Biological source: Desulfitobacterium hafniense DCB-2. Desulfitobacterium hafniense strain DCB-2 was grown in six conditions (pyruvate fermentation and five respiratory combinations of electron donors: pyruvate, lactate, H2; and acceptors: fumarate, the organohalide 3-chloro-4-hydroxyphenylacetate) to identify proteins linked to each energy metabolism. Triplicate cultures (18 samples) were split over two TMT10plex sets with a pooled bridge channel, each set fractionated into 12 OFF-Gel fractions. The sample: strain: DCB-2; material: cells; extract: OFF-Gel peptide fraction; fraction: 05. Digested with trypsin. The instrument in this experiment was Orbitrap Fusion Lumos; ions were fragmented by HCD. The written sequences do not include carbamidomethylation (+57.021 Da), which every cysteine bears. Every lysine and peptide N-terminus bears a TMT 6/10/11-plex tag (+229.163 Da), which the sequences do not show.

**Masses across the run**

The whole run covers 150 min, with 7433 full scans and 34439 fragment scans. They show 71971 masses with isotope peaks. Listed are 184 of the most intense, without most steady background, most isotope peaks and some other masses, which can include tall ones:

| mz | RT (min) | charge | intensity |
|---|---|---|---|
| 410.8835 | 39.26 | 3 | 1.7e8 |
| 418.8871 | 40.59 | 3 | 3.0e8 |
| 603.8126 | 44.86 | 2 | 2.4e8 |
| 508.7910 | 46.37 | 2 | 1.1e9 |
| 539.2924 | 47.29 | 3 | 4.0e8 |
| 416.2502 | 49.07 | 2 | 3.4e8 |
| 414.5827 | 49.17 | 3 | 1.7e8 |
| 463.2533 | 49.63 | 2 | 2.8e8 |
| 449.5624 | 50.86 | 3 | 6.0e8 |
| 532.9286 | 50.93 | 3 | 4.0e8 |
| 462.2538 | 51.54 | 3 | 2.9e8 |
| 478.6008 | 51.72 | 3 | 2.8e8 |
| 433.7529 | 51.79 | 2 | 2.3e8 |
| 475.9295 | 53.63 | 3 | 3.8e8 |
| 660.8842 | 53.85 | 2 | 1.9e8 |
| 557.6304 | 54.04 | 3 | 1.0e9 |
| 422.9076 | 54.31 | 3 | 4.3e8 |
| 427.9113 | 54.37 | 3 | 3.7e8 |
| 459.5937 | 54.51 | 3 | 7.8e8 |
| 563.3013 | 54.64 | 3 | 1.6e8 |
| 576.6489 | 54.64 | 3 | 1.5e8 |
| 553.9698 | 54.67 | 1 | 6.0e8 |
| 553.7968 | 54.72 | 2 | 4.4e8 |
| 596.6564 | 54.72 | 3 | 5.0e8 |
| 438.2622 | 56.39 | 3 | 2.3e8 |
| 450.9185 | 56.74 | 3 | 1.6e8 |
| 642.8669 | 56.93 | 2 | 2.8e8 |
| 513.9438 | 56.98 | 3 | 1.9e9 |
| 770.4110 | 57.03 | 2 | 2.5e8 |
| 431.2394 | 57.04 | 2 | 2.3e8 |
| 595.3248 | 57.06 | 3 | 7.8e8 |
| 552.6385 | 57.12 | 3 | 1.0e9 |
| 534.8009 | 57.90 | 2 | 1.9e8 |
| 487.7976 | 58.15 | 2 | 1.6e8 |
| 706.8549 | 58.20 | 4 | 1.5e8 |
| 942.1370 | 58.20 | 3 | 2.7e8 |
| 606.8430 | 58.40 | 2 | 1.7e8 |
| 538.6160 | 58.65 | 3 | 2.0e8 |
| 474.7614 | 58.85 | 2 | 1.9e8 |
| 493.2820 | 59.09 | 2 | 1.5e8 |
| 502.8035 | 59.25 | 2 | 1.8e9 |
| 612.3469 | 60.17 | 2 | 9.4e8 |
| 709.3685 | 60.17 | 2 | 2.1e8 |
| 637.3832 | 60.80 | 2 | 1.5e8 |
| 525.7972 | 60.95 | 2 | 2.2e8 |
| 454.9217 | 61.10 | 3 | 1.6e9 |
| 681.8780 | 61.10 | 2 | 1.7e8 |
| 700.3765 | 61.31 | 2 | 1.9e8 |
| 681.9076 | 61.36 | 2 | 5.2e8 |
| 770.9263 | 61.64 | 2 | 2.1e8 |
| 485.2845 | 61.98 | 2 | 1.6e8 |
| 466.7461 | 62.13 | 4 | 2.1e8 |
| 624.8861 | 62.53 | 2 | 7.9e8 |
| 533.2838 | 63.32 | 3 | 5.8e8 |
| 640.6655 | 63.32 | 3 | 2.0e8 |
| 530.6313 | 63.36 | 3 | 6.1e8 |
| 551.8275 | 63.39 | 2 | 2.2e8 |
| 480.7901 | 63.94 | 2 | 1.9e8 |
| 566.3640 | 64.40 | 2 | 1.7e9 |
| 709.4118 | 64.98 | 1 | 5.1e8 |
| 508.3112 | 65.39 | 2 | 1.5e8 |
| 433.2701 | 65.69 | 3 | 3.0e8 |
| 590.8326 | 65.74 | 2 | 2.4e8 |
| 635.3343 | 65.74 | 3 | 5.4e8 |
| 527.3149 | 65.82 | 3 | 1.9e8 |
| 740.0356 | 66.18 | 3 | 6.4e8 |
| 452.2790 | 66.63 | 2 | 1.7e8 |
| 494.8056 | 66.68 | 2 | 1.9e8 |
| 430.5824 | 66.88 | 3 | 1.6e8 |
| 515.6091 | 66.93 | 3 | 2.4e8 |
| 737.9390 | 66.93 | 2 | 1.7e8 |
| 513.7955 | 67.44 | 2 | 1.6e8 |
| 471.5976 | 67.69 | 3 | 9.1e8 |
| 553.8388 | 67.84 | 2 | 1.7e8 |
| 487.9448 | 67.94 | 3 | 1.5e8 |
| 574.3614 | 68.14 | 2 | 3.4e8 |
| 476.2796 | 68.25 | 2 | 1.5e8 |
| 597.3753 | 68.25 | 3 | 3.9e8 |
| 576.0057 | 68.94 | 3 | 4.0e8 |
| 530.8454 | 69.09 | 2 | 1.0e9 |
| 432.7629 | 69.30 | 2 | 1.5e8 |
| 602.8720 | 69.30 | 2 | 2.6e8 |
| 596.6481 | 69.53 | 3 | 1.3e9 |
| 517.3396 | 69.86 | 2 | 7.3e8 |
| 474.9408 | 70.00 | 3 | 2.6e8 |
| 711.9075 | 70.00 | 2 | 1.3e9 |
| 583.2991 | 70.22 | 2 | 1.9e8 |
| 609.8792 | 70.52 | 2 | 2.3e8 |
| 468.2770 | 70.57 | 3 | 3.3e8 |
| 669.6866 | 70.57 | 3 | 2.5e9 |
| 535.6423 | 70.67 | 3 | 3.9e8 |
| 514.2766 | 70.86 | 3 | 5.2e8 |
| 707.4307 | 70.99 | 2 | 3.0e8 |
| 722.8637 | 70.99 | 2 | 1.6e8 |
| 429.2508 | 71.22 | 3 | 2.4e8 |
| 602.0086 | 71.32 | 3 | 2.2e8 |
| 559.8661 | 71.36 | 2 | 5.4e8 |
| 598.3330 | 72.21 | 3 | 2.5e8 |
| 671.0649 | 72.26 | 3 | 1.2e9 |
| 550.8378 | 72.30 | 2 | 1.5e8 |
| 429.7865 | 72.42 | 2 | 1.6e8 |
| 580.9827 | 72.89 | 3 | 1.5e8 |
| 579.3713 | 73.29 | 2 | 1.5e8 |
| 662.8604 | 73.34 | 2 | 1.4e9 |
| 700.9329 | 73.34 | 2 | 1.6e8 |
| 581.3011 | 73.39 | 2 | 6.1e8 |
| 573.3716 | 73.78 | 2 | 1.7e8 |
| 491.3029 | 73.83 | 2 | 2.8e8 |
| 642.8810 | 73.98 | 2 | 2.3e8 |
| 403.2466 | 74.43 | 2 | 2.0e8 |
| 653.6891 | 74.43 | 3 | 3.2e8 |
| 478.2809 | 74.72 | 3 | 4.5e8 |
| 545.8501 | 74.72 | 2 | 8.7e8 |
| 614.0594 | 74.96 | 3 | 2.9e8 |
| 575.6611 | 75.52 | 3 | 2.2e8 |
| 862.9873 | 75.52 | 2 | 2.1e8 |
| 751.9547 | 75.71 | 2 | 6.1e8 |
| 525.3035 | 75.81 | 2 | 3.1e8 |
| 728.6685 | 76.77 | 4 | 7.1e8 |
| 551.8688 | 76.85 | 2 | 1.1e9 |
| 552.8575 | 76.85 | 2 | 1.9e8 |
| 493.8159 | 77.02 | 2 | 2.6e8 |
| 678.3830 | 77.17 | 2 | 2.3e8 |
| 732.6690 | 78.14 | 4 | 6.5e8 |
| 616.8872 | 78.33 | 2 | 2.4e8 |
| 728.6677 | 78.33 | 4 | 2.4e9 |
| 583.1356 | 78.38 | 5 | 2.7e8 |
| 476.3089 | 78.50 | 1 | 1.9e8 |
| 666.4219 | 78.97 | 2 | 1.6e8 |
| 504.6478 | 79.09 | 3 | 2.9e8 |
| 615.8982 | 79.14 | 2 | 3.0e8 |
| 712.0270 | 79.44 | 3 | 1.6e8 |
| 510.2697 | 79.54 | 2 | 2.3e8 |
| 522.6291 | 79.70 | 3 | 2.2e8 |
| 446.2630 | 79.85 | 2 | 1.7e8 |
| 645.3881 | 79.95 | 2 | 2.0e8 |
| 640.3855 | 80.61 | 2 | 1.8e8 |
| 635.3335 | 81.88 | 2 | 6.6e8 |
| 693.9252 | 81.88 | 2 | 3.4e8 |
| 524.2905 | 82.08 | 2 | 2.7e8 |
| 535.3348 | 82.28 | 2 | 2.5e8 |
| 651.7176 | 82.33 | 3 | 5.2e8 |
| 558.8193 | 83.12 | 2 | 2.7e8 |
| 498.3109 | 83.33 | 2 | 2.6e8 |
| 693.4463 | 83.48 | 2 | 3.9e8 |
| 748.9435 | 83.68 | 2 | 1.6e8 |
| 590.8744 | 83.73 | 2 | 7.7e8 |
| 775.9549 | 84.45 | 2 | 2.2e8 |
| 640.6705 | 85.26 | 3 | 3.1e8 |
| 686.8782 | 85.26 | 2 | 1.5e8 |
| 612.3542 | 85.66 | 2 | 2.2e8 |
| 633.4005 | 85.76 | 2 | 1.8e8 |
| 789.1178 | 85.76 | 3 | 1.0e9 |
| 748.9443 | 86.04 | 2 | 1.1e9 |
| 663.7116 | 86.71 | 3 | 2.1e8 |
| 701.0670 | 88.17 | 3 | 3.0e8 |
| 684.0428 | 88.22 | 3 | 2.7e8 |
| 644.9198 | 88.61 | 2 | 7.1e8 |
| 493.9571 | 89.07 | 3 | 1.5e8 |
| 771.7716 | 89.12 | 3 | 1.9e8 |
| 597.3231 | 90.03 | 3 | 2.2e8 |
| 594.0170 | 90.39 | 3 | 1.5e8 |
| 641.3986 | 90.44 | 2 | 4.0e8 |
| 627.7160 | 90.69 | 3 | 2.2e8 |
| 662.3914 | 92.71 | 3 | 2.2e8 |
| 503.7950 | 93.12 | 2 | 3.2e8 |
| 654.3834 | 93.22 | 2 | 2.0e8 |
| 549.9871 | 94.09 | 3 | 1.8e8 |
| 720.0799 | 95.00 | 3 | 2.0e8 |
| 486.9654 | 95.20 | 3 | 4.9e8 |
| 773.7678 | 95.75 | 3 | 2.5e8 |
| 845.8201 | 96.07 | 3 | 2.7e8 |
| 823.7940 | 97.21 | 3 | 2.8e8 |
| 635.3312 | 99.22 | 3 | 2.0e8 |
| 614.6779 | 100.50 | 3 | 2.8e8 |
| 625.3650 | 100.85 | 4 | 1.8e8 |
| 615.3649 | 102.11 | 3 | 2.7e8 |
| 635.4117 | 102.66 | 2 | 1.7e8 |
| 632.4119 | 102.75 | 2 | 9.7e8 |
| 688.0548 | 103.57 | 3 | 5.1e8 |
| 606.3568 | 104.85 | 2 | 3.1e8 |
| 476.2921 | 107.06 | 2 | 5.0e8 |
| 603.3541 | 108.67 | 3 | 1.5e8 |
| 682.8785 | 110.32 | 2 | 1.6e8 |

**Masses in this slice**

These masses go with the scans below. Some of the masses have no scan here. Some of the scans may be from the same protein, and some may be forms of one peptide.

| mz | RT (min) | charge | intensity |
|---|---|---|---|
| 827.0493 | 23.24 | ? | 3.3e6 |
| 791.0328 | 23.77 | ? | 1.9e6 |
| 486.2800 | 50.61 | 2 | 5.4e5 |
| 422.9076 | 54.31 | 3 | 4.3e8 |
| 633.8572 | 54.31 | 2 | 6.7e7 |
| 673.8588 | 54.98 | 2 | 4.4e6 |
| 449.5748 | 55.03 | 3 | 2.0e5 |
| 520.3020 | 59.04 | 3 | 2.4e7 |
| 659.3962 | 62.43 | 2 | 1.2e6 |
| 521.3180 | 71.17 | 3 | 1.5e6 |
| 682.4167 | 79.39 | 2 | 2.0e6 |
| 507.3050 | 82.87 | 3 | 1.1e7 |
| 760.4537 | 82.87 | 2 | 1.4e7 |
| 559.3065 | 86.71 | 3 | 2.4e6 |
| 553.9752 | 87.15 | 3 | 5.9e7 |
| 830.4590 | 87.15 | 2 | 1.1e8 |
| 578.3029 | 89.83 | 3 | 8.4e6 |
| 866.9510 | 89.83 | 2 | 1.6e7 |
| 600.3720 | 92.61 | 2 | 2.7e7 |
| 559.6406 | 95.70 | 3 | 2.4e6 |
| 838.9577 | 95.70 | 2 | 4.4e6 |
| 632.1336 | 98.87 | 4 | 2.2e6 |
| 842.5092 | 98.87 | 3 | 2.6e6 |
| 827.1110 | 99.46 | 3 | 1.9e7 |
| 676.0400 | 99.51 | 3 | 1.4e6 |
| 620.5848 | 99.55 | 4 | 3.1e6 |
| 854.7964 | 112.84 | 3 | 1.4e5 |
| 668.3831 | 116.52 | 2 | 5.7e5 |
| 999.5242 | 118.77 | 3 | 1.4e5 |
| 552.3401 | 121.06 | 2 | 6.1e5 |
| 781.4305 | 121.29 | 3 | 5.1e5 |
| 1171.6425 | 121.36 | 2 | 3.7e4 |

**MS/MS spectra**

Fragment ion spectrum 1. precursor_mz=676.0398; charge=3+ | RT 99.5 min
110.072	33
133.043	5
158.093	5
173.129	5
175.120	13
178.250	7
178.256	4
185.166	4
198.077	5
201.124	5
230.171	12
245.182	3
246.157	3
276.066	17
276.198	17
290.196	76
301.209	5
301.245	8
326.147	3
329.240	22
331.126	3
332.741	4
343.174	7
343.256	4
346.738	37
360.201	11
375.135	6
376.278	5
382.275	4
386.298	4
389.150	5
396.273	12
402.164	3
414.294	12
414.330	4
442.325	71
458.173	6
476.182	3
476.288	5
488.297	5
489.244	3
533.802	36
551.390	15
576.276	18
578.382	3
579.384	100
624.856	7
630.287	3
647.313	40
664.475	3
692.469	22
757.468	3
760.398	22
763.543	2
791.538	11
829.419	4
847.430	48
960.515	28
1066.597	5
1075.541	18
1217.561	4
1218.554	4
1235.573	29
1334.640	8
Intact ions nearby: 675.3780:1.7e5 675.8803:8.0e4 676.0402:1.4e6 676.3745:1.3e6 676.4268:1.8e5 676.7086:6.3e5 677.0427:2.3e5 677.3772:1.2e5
Sequences that fit:
1) VLHLVCDLSIASENAR	0.99
Annotated peaks: 579.38 is b3; 290.20 is b3++; 442.33 is b2; 847.43 is y8; 647.31 is y6; 346.74 is b4++; 533.80 is b7++; 110.07 is immonium H; 1235.57 is y11; 960.52 is y9; 760.40 is y7; 692.47 is b4; 329.24 is b1; 576.28 is y5; 1075.54 is y10; 276.07 is internal-CD; 551.39 is a3; 175.12 is y1; 396.27 is b5++; 230.17 is intact tag; 791.54 is b5; 360.20 is y3; 301.25 is a1; 1334.64 is y12; 624.86 is b9-H2O++; 343.17 is y3-NH3; 375.14 is internal-VCD; 173.13 is internal-LS-CO; 201.12 is internal-LS; 476.29 is b6++; 389.15 is internal-CDL; 158.09 is y1-NH3; 1066.60 is b7; 133.04 is immonium C(cam); 1218.55 is y11-NH3; 414.33 is a2; 829.42 is y8-H2O; 1217.56 is y11-H2O; 664.48 is a4; 246.16 is y2; 402.16 is internal-ASEN; 476.18 is internal-CDLS; 331.13 is internal-SEN; 489.24 is y4; 630.29 is y6-NH3; 763.54 is a5

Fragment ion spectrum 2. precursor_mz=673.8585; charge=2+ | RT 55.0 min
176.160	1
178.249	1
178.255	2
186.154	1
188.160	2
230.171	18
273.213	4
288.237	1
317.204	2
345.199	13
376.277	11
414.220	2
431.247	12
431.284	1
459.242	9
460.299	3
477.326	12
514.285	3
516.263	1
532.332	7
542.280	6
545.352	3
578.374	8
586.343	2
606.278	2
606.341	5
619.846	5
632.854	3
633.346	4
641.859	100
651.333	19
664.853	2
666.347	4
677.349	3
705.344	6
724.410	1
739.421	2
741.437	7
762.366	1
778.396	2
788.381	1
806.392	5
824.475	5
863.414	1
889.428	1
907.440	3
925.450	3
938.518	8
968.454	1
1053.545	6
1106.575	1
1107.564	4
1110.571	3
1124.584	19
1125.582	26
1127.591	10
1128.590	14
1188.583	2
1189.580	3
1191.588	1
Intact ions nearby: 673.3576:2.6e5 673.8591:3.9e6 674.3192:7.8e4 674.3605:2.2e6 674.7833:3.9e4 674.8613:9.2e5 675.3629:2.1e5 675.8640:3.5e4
Sequences that fit:
1) DNM(ox)YTTK	0.99
Annotated peaks: 641.86 is precursor-CH4SO++; 230.17 is intact tag; 345.20 is b1; 477.33 is y2; 431.25 is a2; 376.28 is y1; 459.24 is b2; 938.52 is y6-CH4SO; 578.37 is y3; 741.44 is y4; 542.28 is b3-CH4SO; 705.34 is b4-CH4SO; 824.48 is y5-CH4SO; 806.39 is b5-CH4SO; 460.30 is y2-NH3; 907.44 is b6-CH4SO; 317.20 is a1; 664.85 is precursor-H2O++; 606.28 is b3; 724.41 is y4-NH3

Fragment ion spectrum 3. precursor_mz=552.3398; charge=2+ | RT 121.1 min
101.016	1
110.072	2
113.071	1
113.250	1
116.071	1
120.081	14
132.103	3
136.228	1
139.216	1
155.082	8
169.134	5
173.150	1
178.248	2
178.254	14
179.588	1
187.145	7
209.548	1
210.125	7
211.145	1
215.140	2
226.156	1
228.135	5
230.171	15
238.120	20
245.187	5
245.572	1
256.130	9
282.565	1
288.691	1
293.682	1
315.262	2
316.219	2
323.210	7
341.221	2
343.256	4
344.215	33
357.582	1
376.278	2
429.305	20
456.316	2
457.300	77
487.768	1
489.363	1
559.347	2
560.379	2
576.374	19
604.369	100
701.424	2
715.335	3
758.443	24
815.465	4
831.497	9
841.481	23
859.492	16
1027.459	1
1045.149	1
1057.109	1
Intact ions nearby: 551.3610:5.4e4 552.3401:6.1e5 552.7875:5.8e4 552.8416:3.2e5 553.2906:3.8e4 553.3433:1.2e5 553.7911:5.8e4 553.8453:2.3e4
Sequences that fit:
1) NLFPGTIL	0.99
Annotated peaks: 604.37 is b3; 457.30 is b2; 344.22 is b1; 758.44 is b5; 841.48 is b6-H2O; 429.31 is a2; 238.12 is internal-PGT-H2O; 576.37 is a3; 859.49 is b6; 230.17 is intact tag; 120.08 is immonium F; 256.13 is internal-PGT; 831.50 is a6; 155.08 is internal-PG; 187.15 is internal-TI-CO; 245.19 is y2; 132.10 is y1; 316.22 is a1; 215.14 is internal-TI; 701.42 is b4

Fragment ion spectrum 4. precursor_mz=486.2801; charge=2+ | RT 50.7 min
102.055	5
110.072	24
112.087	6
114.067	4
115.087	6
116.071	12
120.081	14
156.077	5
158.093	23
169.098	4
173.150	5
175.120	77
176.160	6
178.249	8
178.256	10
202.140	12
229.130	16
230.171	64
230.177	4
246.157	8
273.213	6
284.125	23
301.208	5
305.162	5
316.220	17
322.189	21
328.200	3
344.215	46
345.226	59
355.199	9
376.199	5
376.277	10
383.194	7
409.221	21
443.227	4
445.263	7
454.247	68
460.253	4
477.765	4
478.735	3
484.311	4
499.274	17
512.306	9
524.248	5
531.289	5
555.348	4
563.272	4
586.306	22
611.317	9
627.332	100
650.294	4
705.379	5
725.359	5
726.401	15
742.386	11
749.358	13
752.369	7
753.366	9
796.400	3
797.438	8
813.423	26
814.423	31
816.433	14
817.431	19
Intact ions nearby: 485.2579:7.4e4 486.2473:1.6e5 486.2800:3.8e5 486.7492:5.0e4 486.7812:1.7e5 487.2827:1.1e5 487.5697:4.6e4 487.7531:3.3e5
Sequences that fit:
1) NPADVAR	0.99
Annotated peaks: 627.33 is b4; 175.12 is y1; 230.17 is intact tag; 345.23 is y3; 344.22 is b1; 158.09 is y1-NH3; 284.13 is internal-PAD; 316.22 is a1; 229.13 is y2-NH3; 726.40 is b5; 611.32 is y6-NH3; 512.31 is b3; 797.44 is b6; 246.16 is y2; 383.19 is internal-PADV; 112.09 is immonium R-NH3; 531.29 is y5; 460.25 is y4; 484.31 is a3; 477.77 is precursor-NH3++; 169.10 is internal-PA; 443.23 is y4-NH3; 328.20 is y3-NH3

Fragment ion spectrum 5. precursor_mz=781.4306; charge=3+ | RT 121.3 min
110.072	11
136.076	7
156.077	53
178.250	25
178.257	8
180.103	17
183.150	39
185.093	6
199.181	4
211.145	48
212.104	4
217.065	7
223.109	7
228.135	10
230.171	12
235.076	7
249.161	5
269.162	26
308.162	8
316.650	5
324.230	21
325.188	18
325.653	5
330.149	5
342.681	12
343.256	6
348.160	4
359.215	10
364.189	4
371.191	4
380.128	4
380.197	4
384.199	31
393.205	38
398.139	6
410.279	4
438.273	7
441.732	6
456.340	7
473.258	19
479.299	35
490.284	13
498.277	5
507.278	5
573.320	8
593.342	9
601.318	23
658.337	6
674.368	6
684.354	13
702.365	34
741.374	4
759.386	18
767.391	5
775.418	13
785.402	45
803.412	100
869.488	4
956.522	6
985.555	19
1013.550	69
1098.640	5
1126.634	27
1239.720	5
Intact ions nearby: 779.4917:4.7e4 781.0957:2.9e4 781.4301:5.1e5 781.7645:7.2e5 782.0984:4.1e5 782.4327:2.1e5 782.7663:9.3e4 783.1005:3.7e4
Sequences that fit:
1) ENQTTPLLLM(ox)SYLNPLIH	0.99
Annotated peaks: 803.41 is b5; 1013.55 is b7; 156.08 is y1; 211.15 is internal-PL; 785.40 is b5-H2O; 183.15 is internal-PL-CO; 479.30 is y4; 702.37 is b4; 1126.63 is b8; 269.16 is y2; 601.32 is b3; 324.23 is internal-PLL; 473.26 is b2; 985.56 is a7; 325.19 is internal-LNP; 684.35 is b4-H2O; 775.42 is precursor-H2O+++; 230.17 is intact tag; 110.07 is immonium H; 228.14 is internal-LN; 359.22 is b1; 593.34 is y5; 573.32 is a3; 438.27 is internal-LNPL; 136.08 is immonium Y; 217.07 is internal-M(ox)S-H2O; 235.08 is internal-M(ox)S; 674.37 is a4; 956.52 is y8; 398.14 is internal-M(ox)SY; 1239.72 is b9; 330.15 is internal-LM(ox)S-H2O; 1098.64 is a8; 212.10 is internal-NP; 348.16 is internal-LM(ox)S; 380.13 is internal-M(ox)SY-H2O; 869.49 is y7; 364.19 is internal-SYL

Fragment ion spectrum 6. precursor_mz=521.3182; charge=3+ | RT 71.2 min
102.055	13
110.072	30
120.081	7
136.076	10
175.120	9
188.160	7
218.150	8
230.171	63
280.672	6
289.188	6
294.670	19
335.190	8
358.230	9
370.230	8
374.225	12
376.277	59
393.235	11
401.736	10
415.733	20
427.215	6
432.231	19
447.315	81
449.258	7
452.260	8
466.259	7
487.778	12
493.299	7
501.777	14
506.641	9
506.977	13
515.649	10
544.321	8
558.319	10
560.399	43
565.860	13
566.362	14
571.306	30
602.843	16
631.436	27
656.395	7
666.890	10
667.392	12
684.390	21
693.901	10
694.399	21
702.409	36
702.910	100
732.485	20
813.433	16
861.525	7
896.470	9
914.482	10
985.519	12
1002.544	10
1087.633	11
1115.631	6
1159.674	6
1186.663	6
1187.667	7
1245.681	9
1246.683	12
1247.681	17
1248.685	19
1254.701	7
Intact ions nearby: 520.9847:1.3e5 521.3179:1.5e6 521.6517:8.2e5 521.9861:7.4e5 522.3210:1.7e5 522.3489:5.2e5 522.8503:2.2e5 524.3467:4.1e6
Sequences that fit:
1) SDRLETALAK	0.99
Annotated peaks: 447.32 is y2; 230.17 is intact tag; 376.28 is y1; 560.40 is y3; 571.31 is b3-NH3; 631.44 is y4; 684.39 is b4-NH3; 732.49 is y5; 415.73 is b5++; 432.23 is b2; 294.67 is b3++; 813.43 is b5-NH3; 501.78 is b7++; 566.36 is y8++ isotope; 565.86 is y8++; 102.06 is immonium E; 985.52 is b7-NH3; 1087.63 is a8; 558.32 is b8++; 914.48 is b6-NH3; 1002.54 is b7; 358.23 is y5-NH3++; 861.53 is y6; 1187.67 is b9 isotope; 466.26 is b6++; 1186.66 is b9; 1115.63 is b8

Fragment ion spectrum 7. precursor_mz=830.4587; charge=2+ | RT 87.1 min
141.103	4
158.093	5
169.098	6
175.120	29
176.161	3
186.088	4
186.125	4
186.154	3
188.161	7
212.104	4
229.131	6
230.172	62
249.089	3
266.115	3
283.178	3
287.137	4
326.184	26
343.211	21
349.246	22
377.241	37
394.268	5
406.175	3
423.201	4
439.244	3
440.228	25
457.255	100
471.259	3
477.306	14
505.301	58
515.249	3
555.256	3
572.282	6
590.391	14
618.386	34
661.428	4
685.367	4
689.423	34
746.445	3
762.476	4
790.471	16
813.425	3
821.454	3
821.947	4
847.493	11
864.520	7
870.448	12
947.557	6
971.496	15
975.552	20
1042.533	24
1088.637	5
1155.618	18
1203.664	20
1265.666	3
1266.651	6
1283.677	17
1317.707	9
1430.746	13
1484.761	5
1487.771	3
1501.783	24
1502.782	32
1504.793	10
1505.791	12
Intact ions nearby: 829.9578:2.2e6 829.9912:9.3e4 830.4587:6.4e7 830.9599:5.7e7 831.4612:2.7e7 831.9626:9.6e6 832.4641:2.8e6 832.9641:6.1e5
Sequences that fit:
1) FQLATGQLDNPAR	0.99
Annotated peaks: 457.26 is y4; 230.17 is intact tag; 505.30 is b2; 377.24 is b1; 618.39 is b3; 689.42 is b4; 175.12 is y1; 326.18 is y3-NH3; 440.23 is y4-NH3; 1042.53 is y10; 349.25 is a1; 343.21 is y3; 975.55 is b7; 1203.66 is b9; 1155.62 is y11; 1283.68 is y12; 790.47 is b5; 971.50 is y9; 590.39 is a3; 477.31 is a2; 870.45 is y8; 847.49 is b6; 1317.71 is b10; 947.56 is a7; 572.28 is y5; 1266.65 is y12-NH3; 169.10 is internal-PA; 229.13 is y2-NH3; 158.09 is y1-NH3; 1088.64 is b8; 287.14 is internal-TGQ; 821.95 is precursor-NH3++; 212.10 is internal-NP; 661.43 is a4; 685.37 is y6; 141.10 is internal-PA-CO; 186.09 is internal-GQ; 762.48 is a5; 813.43 is y7; 439.24 is y4-H2O; 555.26 is y5-NH3; 821.45 is precursor-H2O++; 1265.67 is y12-H2O

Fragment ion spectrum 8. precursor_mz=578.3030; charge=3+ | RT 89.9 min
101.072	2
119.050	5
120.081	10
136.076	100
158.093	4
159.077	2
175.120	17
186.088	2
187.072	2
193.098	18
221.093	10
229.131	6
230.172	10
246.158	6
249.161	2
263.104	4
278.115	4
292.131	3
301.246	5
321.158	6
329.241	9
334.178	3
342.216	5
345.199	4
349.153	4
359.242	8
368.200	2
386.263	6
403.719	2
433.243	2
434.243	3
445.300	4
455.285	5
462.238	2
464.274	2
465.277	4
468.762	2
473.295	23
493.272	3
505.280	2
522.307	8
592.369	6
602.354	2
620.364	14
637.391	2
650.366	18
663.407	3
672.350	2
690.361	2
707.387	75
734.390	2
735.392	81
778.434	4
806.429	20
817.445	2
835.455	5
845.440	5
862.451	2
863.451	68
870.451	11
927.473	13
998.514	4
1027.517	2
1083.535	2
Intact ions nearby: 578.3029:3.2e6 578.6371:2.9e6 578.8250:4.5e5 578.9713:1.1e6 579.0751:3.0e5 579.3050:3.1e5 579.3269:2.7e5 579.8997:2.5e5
Sequences that fit:
1) VGSFDAGYGAGYLAR	0.99
Annotated peaks: 136.08 is immonium Y; 735.39 is b5; 707.39 is y7; 863.45 is b7; 473.30 is b3; 806.43 is b6; 193.10 is internal-GY-CO; 650.37 is y6; 175.12 is y1; 620.36 is b4; 927.47 is y9; 870.45 is y8; 230.17 is intact tag; 120.08 is immonium F; 221.09 is internal-GY; 329.24 is b1; 359.24 is y3; 522.31 is y4; 592.37 is a4; 246.16 is y2; 229.13 is y2-NH3; 386.26 is b2; 342.22 is y3-NH3; 845.44 is b7-H2O; 835.46 is a7; 301.25 is a1; 455.29 is b3-H2O; 998.51 is y10; 263.10 is internal-FD; 349.15 is internal-AGYG; 778.43 is a6; 445.30 is a3; 278.12 is internal-GYG; 158.09 is y1-NH3; 334.18 is internal-GYL; 292.13 is internal-GSF; 690.36 is y7-NH3; 1083.54 is b9; 602.35 is b4-H2O; 159.08 is internal-DA-CO; 505.28 is y4-NH3; 187.07 is internal-DA; 186.09 is internal-GAG

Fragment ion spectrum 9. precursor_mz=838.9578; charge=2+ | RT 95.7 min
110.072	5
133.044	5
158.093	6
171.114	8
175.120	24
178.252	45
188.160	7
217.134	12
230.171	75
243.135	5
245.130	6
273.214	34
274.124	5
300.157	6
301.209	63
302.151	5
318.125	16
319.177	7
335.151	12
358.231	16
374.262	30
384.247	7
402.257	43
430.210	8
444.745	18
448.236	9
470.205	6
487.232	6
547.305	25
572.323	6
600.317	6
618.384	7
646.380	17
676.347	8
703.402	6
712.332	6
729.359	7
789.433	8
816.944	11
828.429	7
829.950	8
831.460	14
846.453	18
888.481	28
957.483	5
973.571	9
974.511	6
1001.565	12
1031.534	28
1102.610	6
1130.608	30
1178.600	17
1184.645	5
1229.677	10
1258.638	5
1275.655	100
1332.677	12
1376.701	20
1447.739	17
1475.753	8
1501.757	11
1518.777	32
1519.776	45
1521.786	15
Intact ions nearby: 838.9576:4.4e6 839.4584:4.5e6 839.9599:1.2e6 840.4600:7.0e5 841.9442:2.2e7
Sequences that fit:
1) ATPFGQGLEVICR	0.99
Annotated peaks: 1275.66 is y11; 230.17 is intact tag; 301.21 is b1; 402.26 is b2; 273.21 is a1; 374.26 is a2; 1130.61 is b9; 888.48 is b7; 1031.53 is y9; 547.31 is y4; 175.12 is y1; 1376.70 is y12; 846.45 is y7; 646.38 is b4; 1178.60 is y10; 318.13 is y2-NH3; 831.46 is b6; 335.15 is y2; 217.13 is internal-PF-CO; 1001.57 is b8; 1229.68 is b10; 448.24 is y3; 973.57 is a8; 829.95 is precursor-H2O++; 789.43 is y6; 171.11 is internal-GL; 430.21 is internal-PFGQ; 676.35 is y5; 618.38 is a4; 384.25 is b2-H2O; 703.40 is b5; 300.16 is internal-GLE; 1102.61 is a9; 245.13 is internal-PF; 487.23 is internal-PFGQG; 974.51 is y8; 600.32 is internal-PFGQGL; 158.09 is y1-NH3; 302.15 is internal-PFG; 274.12 is internal-IC; 1258.64 is y11-NH3; 133.04 is immonium C(cam); 957.48 is y8-NH3; 243.14 is internal-LE

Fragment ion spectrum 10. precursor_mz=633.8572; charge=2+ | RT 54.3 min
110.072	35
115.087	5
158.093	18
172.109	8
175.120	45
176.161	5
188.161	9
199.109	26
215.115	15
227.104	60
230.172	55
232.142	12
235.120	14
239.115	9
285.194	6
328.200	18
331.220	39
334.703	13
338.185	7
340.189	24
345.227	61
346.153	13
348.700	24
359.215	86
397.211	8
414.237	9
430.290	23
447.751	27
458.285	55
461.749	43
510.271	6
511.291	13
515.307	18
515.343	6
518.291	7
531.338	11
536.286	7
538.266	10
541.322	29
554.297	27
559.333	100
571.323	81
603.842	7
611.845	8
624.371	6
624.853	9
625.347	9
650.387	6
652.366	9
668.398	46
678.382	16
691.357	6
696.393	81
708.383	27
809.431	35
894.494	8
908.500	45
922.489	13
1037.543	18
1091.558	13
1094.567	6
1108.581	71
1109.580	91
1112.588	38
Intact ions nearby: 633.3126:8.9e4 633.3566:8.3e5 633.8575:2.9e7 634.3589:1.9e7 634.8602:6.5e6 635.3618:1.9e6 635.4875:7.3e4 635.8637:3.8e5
Sequences that fit:
1) EVTHPELGR	0.99
Annotated peaks: 559.33 is b3; 359.22 is b1; 571.32 is y5; 696.39 is b4; 345.23 is y3; 227.10 is internal-PE; 458.29 is b2; 230.17 is intact tag; 668.40 is a4; 908.50 is y8; 175.12 is y1; 461.75 is b6++; 331.22 is a1; 110.07 is immonium H; 809.43 is y7; 541.32 is b3-H2O; 708.38 is y6; 554.30 is y5-NH3; 199.11 is internal-PE-CO; 348.70 is b4++; 340.19 is internal-PEL; 430.29 is a2; 158.09 is y1-NH3; 328.20 is y3-NH3; 678.38 is b4-H2O; 215.12 is y2-NH3; 235.12 is internal-HP; 922.49 is b6; 232.14 is y2; 531.34 is a3; 625.35 is precursor-NH3++; 239.12 is internal-TH; 624.85 is precursor-H2O++; 397.21 is internal-PELG; 894.49 is a6; 338.19 is internal-VTH; 518.29 is b7++; 691.36 is y6-NH3

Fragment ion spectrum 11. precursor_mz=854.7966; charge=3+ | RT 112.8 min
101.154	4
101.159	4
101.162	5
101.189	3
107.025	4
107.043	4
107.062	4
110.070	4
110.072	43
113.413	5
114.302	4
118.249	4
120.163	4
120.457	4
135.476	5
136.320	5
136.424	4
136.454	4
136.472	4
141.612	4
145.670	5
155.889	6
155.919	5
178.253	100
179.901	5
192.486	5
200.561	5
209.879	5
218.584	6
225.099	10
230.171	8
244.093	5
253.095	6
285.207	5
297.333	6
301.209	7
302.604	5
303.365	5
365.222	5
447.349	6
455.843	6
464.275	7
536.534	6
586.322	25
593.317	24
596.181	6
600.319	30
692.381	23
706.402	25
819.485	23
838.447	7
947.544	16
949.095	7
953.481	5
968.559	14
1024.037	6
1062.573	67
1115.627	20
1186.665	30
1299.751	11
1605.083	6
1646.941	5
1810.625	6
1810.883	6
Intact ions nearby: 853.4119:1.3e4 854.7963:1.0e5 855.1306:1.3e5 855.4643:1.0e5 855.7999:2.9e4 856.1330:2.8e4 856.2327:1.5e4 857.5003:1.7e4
Sequences that fit:
1) AYELLQDHLAFIPM(ox)IAQTSR	0.80
Annotated peaks: 1062.57 is b7; 110.07 is immonium H; 1186.67 is y11-CH4SO; 600.32 is b8++; 706.40 is b4; 593.32 is b3; 692.38 is b10++; 819.49 is b5; 1115.63 is y10-CH4SO; 947.54 is b6; 968.56 is y9-CH4SO; 1299.75 is y12-CH4SO; 230.17 is intact tag; 301.21 is b1; 464.28 is b2

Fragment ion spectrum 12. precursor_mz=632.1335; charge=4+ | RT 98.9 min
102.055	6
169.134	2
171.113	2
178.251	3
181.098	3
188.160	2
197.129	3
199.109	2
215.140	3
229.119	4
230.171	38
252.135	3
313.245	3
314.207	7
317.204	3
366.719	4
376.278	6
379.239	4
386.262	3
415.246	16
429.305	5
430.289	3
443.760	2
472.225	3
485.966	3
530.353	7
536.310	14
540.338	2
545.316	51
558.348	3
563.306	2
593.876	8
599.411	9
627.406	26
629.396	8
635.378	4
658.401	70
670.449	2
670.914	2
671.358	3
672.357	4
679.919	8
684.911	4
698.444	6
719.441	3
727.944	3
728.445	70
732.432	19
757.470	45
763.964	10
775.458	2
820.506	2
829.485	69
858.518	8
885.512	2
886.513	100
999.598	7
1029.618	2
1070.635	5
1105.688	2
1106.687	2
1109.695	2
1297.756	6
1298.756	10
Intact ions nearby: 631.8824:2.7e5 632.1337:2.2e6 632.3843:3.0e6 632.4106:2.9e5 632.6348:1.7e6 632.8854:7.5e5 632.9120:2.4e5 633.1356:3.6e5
Sequences that fit:
1) SLDLVEIAPTAKPPVCK	0.99
Annotated peaks: 886.51 is b6; 728.45 is y9++; 658.40 is b4; 829.49 is y5; 545.32 is b3; 757.47 is b5; 230.17 is intact tag; 627.41 is internal-PTAK; 732.43 is y4; 415.25 is y5++; 536.31 is y2; 763.96 is y10++; 679.92 is y8++; 858.52 is a6; 593.88 is y6++; 629.40 is y7++; 999.60 is b7; 530.35 is internal-TAK; 376.28 is y1; 102.06 is immonium E; 1070.64 is b8; 429.31 is internal-AK; 635.38 is y3; 366.72 is y4++; 229.12 is internal-LD; 719.44 is y9-H2O++; 430.29 is b2; 317.20 is b1; 197.13 is internal-PV; 485.97 is y9+++; 181.10 is internal-PT-H2O; 171.11 is internal-PT-CO; 820.51 is y11++; 199.11 is internal-PT; 169.13 is internal-PV-CO; 670.91 is y8-H2O++

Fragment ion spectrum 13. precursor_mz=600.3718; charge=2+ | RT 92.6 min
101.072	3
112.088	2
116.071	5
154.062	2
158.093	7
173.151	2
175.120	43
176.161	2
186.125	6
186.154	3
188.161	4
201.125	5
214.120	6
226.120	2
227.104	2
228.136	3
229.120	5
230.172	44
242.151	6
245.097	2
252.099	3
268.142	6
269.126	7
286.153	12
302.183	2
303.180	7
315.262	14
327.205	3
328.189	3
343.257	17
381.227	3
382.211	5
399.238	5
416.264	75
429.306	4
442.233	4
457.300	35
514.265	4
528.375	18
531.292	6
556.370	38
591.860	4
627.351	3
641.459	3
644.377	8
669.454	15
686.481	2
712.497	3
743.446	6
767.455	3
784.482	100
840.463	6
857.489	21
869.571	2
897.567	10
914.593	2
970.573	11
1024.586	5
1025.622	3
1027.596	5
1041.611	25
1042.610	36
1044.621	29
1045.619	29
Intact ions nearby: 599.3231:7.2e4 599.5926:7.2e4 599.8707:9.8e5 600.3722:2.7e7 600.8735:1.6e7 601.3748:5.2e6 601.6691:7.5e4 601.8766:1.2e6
Sequences that fit:
1) LNVLDLQR	0.99
Annotated peaks: 784.48 is b5; 416.26 is y3; 230.17 is intact tag; 175.12 is y1; 556.37 is b3; 457.30 is b2; 857.49 is y7; 528.38 is a3; 343.26 is b1; 669.45 is b4; 315.26 is a1; 286.15 is y2-NH3; 897.57 is b6; 644.38 is y5; 303.18 is y2; 158.09 is y1-NH3; 743.45 is y6; 186.13 is internal-NV-CO; 840.46 is y7-NH3; 242.15 is internal-LQ; 531.29 is y4; 214.12 is internal-NV; 399.24 is y3-NH3; 229.12 is internal-LD; 201.13 is internal-LD-CO; 442.23 is internal-NVLD; 514.27 is y4-NH3; 591.86 is precursor-NH3++; 429.31 is a2; 767.46 is b5-NH3; 327.21 is internal-NVL; 627.35 is y5-NH3; 101.07 is immonium Q; 1025.62 is b7; 328.19 is internal-VLD; 641.46 is a4; 869.57 is a6; 112.09 is immonium R-NH3

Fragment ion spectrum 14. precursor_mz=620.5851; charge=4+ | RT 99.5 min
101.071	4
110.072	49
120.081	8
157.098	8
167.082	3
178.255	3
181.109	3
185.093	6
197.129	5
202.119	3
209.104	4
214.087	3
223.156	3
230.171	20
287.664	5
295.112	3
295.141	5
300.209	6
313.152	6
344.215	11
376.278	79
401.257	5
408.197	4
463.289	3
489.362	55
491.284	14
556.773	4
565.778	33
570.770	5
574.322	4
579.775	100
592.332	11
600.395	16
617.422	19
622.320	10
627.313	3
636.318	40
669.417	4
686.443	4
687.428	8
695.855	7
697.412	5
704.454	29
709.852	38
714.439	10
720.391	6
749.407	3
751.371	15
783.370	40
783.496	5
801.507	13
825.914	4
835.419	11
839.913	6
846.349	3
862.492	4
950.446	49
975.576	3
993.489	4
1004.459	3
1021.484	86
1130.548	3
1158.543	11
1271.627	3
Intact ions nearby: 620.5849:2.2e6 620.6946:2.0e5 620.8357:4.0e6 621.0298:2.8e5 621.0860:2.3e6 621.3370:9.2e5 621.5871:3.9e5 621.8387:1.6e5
Sequences that fit:
1) NFTQDDAHIFM(ox)LPSQIK	0.99
Annotated peaks: 579.78 is b8++; 1021.48 is b7; 376.28 is y1; 489.36 is y2; 110.07 is immonium H; 950.45 is b6; 636.32 is b9++; 783.37 is b11++; 709.85 is b10++; 704.45 is y4; 230.17 is intact tag; 617.42 is y3; 600.40 is y3-NH3; 491.28 is b2; 801.51 is y5; 1158.54 is b8; 344.22 is b1; 835.42 is b5; 592.33 is b3; 120.08 is immonium F; 687.43 is y4-NH3; 157.10 is internal-PS-CO; 185.09 is internal-PS; 313.15 is internal-PSQ; 839.91 is b12++; 720.39 is b4; 570.77 is b8-H2O++; 295.14 is internal-PSQ-H2O; 783.50 is y5-H2O; 401.26 is y5++; 101.07 is immonium Q; 686.44 is y4-H2O; 574.32 is b3-H2O; 408.20 is internal-IFM(ox); 993.49 is a7; 209.10 is internal-AH; 1130.55 is a8; 295.11 is internal-FM(ox); 463.29 is a2; 627.31 is b9-H2O++; 181.11 is internal-AH-CO; 1004.46 is b7-NH3; 167.08 is internal-PS-H2O; 1271.63 is b9

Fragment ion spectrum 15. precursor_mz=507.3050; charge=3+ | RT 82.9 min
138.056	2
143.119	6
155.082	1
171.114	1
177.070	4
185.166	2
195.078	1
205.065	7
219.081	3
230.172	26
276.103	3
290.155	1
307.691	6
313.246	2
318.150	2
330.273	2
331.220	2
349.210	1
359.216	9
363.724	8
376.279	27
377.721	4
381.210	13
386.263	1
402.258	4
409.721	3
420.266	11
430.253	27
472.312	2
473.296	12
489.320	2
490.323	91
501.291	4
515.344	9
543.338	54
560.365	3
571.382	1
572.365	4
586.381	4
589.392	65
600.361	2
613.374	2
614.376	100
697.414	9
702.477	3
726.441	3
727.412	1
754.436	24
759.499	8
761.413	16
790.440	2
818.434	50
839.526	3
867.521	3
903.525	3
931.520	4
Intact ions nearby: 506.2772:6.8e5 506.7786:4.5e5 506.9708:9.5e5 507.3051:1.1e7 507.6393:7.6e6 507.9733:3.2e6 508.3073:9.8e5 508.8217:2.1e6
Sequences that fit:
1) EALAM(ox)GLVNK	0.99
Annotated peaks: 614.38 is b4; 490.32 is y2; 589.39 is y3; 543.34 is b3; 818.43 is b6; 430.25 is b2; 376.28 is y1; 230.17 is intact tag; 754.44 is b6-CH4SO; 761.41 is b5; 473.30 is y2-NH3; 697.41 is b5-CH4SO; 515.34 is a3; 359.22 is b1; 759.50 is y5; 205.07 is internal-M(ox)G; 143.12 is internal-GL-CO; 931.52 is b7; 586.38 is a4; 177.07 is internal-M(ox)G-CO; 402.26 is a2; 572.37 is y3-NH3; 276.10 is internal-AM(ox)G; 903.53 is a7; 702.48 is y4; 867.52 is b7-CH4SO; 219.08 is internal-AM(ox); 331.22 is a1; 790.44 is a6; 318.15 is internal-M(ox)GL; 472.31 is y2-H2O; 571.38 is y3-H2O; 171.11 is internal-GL

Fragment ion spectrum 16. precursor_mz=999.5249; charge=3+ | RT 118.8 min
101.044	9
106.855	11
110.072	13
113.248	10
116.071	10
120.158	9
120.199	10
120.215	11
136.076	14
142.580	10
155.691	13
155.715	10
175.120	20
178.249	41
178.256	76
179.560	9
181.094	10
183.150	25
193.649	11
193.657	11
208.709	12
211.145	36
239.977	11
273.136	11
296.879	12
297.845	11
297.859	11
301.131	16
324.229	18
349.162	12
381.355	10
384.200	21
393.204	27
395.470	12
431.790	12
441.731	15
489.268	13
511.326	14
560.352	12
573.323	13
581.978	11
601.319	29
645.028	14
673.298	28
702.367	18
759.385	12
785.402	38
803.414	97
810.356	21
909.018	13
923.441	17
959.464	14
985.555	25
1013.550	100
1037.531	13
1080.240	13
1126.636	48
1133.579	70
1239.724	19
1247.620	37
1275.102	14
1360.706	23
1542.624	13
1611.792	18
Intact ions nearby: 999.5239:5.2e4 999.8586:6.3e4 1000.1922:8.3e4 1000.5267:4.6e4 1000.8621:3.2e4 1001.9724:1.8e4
Compared with scan 5, this peptide measures about 654.28 Da heavier. Shared peaks include scan 5's b3, b4, b5, b7, b8 and b9. Shifted by that mass: scan 5's y1 to 810.36 (y6 here), y2 to 923.44 (y7 here), y4 to 1133.58 (y9 here), y5 to 1247.62 (y10 here).
Sequences that fit:
1) ENQTTPLLLM(ox)SYLNPLIHYGYDR	0.99
Annotated peaks: 1013.55 is b7; 803.41 is b5; 1133.58 is y9; 1126.64 is b8; 785.40 is b5-H2O; 1247.62 is y10; 211.15 is internal-PL; 601.32 is b3; 673.30 is y5; 985.56 is a7; 183.15 is internal-PL-CO; 1360.71 is y11; 810.36 is y6; 175.12 is y1; 1239.72 is b9; 702.37 is b4; 324.23 is internal-PLL; 923.44 is y7; 301.13 is internal-HY; 136.08 is immonium Y; 110.07 is immonium H; 573.32 is a3; 273.14 is internal-HY-CO

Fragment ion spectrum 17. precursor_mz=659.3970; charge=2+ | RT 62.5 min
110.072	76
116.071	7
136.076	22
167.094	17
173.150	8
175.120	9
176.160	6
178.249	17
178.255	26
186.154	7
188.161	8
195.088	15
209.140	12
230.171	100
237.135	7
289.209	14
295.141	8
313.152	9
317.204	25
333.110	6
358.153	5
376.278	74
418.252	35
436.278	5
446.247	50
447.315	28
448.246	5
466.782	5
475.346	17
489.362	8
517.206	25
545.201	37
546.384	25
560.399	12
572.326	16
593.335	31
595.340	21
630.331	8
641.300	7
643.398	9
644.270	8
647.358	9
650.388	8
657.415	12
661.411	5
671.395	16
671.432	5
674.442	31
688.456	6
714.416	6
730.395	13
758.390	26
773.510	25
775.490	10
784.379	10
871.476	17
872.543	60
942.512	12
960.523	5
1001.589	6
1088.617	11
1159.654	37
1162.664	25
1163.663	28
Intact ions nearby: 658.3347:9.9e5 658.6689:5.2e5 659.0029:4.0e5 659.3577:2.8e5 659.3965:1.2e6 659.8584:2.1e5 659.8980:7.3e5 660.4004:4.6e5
Sequences that fit:
1) SEPSQLAK	0.99
Annotated peaks: 230.17 is intact tag; 376.28 is y1; 872.54 is y6; 446.25 is b2; 418.25 is a2; 447.32 is y2; 758.39 is b5; 317.20 is b1; 871.48 is b6; 289.21 is a1; 730.40 is a5; 560.40 is y3; 942.51 is b7; 775.49 is y5; 313.15 is internal-PSQ; 650.39 is precursor-H2O++; 630.33 is b4; 295.14 is internal-PSQ-H2O; 1001.59 is y7; 688.46 is y4; 671.43 is y4-NH3

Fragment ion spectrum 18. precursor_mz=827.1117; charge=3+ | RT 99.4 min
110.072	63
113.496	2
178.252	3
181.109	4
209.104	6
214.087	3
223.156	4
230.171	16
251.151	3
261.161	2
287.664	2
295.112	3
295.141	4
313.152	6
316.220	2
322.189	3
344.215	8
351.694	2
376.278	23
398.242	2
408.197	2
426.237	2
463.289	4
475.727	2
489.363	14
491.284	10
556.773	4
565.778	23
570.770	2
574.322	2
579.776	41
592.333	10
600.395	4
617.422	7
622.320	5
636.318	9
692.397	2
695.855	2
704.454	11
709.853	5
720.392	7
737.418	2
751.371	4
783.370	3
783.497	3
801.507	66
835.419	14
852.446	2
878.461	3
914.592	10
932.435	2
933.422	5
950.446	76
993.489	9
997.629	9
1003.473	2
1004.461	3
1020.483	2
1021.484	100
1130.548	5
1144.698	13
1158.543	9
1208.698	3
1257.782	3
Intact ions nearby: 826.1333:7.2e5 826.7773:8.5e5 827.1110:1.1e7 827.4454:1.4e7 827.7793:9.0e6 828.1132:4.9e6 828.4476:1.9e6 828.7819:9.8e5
Same neutral mass as scan 14, in a different charge state and at about the same time. Recurring here: scan 14's b9++, b10++, b11++, y1, y2, y3, y4 and y5.
Sequences that fit:
1) NFTQDDAHIFM(ox)LPSQIK	0.99
Annotated peaks: 1021.48 is b7; 950.45 is b6; 801.51 is y5; 110.07 is immonium H; 579.78 is b8++; 376.28 is y1; 230.17 is intact tag; 835.42 is b5; 489.36 is y2; 1144.70 is y8-CH4SO; 704.45 is y4; 592.33 is b3; 914.59 is y6; 491.28 is b2; 1158.54 is b8; 997.63 is y7-CH4SO; 636.32 is b9++; 993.49 is a7; 344.22 is b1; 617.42 is y3; 720.39 is b4; 209.10 is internal-AH; 313.15 is internal-PSQ; 1130.55 is a8; 933.42 is b6-NH3; 709.85 is b10++; 295.14 is internal-PSQ-H2O; 600.40 is y3-NH3; 223.16 is internal-HI-CO; 181.11 is internal-AH-CO; 463.29 is a2; 783.37 is b11++; 1004.46 is b7-NH3; 783.50 is y5-H2O; 322.19 is internal-AHI; 1257.78 is y9-CH4SO; 251.15 is internal-HI; 1208.70 is y8; 295.11 is internal-FM(ox); 574.32 is b3-H2O; 932.44 is b6-H2O; 1003.47 is b7-H2O; 426.24 is internal-LPSQ; 570.77 is b8-H2O++; 408.20 is internal-IFM(ox); 316.22 is a1; 261.16 is internal-IF; 692.40 is a4

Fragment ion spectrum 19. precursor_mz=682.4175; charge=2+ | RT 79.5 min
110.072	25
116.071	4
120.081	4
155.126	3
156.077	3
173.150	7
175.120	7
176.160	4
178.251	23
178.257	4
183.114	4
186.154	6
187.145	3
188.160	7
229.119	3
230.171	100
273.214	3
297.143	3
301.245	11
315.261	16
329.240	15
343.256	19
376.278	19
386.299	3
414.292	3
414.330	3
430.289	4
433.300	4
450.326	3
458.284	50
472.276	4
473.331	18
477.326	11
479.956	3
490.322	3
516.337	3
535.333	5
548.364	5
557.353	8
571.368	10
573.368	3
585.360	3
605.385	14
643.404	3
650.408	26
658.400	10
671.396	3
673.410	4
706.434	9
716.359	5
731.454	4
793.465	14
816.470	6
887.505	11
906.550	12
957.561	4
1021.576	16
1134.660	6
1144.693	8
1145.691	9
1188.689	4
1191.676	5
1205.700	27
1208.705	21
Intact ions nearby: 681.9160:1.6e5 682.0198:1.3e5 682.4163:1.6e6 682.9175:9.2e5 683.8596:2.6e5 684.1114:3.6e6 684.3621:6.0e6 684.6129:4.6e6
Sequences that fit:
1) LDLSTGATK	0.99
Annotated peaks: 230.17 is intact tag; 458.28 is b2; 343.26 is b1; 376.28 is y1; 1021.58 is y8; 315.26 is a1; 793.47 is y6; 605.39 is y4; 906.55 is y7; 477.33 is y2; 887.51 is b7; 571.37 is b3; 658.40 is b4; 706.43 is y5; 816.47 is b6; 548.36 is y3; 673.41 is precursor-H2O++; 430.29 is a2

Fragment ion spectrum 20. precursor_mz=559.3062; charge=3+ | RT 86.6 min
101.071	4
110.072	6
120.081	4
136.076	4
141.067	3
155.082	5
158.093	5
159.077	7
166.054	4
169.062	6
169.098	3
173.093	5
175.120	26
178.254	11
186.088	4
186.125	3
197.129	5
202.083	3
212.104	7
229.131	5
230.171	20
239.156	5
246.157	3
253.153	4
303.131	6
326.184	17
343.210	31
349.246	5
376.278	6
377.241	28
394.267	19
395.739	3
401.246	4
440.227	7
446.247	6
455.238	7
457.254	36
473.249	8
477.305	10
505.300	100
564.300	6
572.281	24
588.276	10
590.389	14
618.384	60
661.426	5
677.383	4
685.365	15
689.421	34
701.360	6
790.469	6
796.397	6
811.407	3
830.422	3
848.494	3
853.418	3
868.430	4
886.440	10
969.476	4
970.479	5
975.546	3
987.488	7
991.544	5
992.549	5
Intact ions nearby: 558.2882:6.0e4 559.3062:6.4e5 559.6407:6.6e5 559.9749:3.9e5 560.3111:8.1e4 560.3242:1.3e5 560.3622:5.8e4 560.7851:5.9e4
Sequences that fit: no confident match

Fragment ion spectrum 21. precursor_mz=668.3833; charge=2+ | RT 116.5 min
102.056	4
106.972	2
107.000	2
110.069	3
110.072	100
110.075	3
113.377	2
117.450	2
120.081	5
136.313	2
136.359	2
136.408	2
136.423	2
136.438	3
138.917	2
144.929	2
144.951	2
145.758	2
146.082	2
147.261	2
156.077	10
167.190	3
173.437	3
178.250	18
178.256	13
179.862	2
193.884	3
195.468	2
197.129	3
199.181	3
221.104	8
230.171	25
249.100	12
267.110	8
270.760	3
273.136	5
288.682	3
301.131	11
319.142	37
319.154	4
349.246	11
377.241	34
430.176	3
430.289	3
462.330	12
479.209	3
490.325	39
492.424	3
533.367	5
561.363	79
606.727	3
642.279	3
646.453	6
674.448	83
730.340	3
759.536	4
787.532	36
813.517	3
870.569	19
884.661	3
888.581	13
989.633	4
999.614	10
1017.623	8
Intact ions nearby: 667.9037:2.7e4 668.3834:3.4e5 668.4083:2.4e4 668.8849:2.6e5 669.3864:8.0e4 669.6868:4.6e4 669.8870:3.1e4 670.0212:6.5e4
Sequences that fit:
1) FIALLTEHY	0.99
Annotated peaks: 110.07 is immonium H; 674.45 is b4; 561.36 is b3; 490.33 is b2; 319.14 is y2; 787.53 is b5; 377.24 is b1; 230.17 is intact tag; 870.57 is b6-H2O; 888.58 is b6; 249.10 is internal-EH-H2O; 462.33 is a2; 301.13 is y2-H2O; 349.25 is a1; 999.61 is b7-H2O; 267.11 is internal-EH; 1017.62 is b7; 646.45 is a4; 120.08 is immonium F; 533.37 is a3; 102.06 is immonium E; 989.63 is a7; 759.54 is a5; 430.18 is y3-H2O

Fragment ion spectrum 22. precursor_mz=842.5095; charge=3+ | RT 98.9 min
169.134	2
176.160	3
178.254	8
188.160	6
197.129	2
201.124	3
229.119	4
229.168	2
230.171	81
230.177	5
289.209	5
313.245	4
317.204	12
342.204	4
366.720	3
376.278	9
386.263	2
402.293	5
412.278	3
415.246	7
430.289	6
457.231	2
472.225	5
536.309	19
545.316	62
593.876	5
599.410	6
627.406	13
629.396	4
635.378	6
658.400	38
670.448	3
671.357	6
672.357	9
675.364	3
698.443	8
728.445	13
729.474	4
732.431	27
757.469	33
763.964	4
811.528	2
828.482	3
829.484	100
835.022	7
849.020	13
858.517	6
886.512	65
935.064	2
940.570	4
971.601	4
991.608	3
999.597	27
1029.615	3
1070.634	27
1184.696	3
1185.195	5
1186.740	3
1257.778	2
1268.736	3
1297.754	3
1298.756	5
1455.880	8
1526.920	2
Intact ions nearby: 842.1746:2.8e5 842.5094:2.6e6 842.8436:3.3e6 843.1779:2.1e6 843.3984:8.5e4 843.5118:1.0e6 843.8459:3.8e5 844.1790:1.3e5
The same neutral mass as scan 12, at another charge and at about the same time. Shared peaks include scan 12's y4, y4++, y5, y5++, y6++, y7++, y9++ and y10++.
Sequences that fit:
1) SLDLVEIAPTAKPPVCK	0.99
Annotated peaks: 829.48 is y5; 230.17 is intact tag; 886.51 is b6; 545.32 is b3; 658.40 is b4; 757.47 is b5; 999.60 is b7; 1070.63 is b8; 732.43 is y4; 536.31 is y2; 728.45 is y9++; 849.02 is b12++; 627.41 is internal-PTAK; 317.20 is b1; 376.28 is y1; 1455.88 is y9; 415.25 is y5++; 858.52 is a6; 430.29 is b2; 635.38 is y3; 593.88 is y6++; 289.21 is a1; 402.29 is a2; 763.96 is y10++; 342.20 is internal-LDL; 229.12 is internal-LD; 629.40 is y7++; 971.60 is a7; 729.47 is a5; 1186.74 is y6; 366.72 is y4++; 201.12 is internal-LD-CO; 412.28 is b2-H2O; 1268.74 is b10; 1526.92 is y10; 197.13 is internal-PV; 457.23 is internal-DLVE; 1257.78 is y7; 169.13 is internal-PV-CO

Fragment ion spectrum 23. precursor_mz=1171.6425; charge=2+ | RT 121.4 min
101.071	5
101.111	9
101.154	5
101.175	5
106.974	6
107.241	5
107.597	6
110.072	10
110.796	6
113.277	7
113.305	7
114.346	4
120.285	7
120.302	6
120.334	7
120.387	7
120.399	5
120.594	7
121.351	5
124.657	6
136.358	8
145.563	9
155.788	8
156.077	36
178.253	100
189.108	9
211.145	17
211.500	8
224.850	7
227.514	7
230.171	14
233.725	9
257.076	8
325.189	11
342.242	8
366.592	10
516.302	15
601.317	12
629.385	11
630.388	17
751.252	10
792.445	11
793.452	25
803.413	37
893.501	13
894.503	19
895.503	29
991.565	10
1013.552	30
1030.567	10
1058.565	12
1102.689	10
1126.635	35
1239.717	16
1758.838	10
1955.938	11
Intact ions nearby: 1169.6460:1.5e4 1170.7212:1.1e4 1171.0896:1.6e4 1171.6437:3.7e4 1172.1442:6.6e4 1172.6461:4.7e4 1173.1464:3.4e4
Same neutral mass as scan 5, at another charge and at about the same time. Shared peaks include scan 5's b3, b5, b7, b8, b9 and y1.
Sequences that fit:
1) ENQTTPLLLM(ox)SYLNPLIH	0.70
2) ENQTTPLLLMSYLNP(ox)LIH	0.05
The fragments leave the site open.
Annotated peaks (top candidate): 803.41 is b5; 156.08 is y1; 1126.64 is b8; 1013.55 is b7; 1239.72 is b9; 230.17 is intact tag; 601.32 is b3; 325.19 is internal-LNP; 110.07 is immonium H; 101.07 is immonium Q

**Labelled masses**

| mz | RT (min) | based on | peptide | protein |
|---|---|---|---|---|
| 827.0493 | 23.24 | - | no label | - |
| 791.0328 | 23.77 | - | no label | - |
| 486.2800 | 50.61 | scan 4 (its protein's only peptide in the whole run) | NPADVAR | N(6)-L-threonylcarbamoyladenine synthase (B8FQ60) (rests on one peptide) |
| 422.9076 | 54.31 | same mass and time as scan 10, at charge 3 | EVTHPELGR | infC |
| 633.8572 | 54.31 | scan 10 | EVTHPELGR | infC |
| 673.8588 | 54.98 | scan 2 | DNM(ox)YTTK | thrS |
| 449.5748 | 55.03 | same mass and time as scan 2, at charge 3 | DNM(ox)YTTK | thrS |
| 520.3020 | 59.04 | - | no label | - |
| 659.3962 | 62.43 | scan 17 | SEPSQLAK | LiaI-LiaF-like transmembrane region domain-containing protein (B8G176) |
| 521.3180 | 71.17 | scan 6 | SDRLETALAK | trpA |
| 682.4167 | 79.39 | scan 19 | LDLSTGATK | LiaI-LiaF-like transmembrane region domain-containing protein (B8G176) |
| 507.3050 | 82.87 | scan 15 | EALAM(ox)GLVNK | menB |
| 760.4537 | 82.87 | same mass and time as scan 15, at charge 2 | EALAM(ox)GLVNK | menB |
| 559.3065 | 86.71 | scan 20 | no label | - |
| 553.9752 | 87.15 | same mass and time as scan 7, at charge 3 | FQLATGQLDNPAR | rpmC |
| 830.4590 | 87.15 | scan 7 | FQLATGQLDNPAR | rpmC |
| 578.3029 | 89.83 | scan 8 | VGSFDAGYGAGYLAR | menB |
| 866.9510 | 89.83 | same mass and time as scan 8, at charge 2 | VGSFDAGYGAGYLAR | menB |
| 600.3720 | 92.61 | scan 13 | LNVLDLQR | menB |
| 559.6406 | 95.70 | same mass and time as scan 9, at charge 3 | ATPFGQGLEVICR | phosphoribosylaminoimidazolesuccinocarboxamide synthase (B8FWX6) |
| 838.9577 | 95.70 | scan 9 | ATPFGQGLEVICR | phosphoribosylaminoimidazolesuccinocarboxamide synthase (B8FWX6) |
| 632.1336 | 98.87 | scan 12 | SLDLVEIAPTAKPPVCK | infC |
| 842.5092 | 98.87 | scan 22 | SLDLVEIAPTAKPPVCK | infC |
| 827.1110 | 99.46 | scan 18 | NFTQDDAHIFM(ox)LPSQIK | thrS |
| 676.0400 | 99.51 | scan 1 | VLHLVCDLSIASENAR | menB |
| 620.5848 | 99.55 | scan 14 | NFTQDDAHIFM(ox)LPSQIK | thrS |
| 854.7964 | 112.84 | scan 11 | AYELLQDHLAFIPM(ox)IAQTSR (uncertain) | trpA, if the peptide is right |
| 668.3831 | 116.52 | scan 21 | FIALLTEHY | thrS |
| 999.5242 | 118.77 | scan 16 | ENQTTPLLLM(ox)SYLNPLIHYGYDR | trpA |
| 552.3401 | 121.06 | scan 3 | NLFPGTIL | thrS |
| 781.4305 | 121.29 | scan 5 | ENQTTPLLLM(ox)SYLNPLIH | trpA |
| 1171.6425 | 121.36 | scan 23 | ENQTTPLLLM(ox)SYLNPLIH (uncertain) | trpA, if the peptide is right |

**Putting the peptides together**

- Scans 1, 8, 13 and 15: 4 peptides of 1,4-dihydroxy-2-naphthoyl-CoA synthase (menB, B8FTZ0). These scans cover residues 100-107, 130-145, 153-167 and 188-197 of its 279 residues.
- Scans 2, 3, 14, 18 and 21: 4 peptides of Threonine--tRNA ligase (thrS, B8FZH0). These scans cover residues 86-93, 315-321, 378-394 and 520-528 of its 639 residues.
- Scans 5, 6 and 16: 3 peptides of Tryptophan synthase alpha chain (trpA, B8FVH7). These scans cover residues 2-11 and 97-119 of its 288 residues. Scans 11 and 23 may belong here too.
- Scans 10, 12 and 22: 2 peptides of Translation initiation factor IF-3 (infC, B8FZK0). These scans cover residues 69-85 and 153-161 of its 198 residues.
- Scans 17 and 19: 2 peptides of LiaI-LiaF-like transmembrane region domain-containing protein (Dhaf_1234, B8G176). These scans cover residues 130-137 and 235-243 of its 320 residues.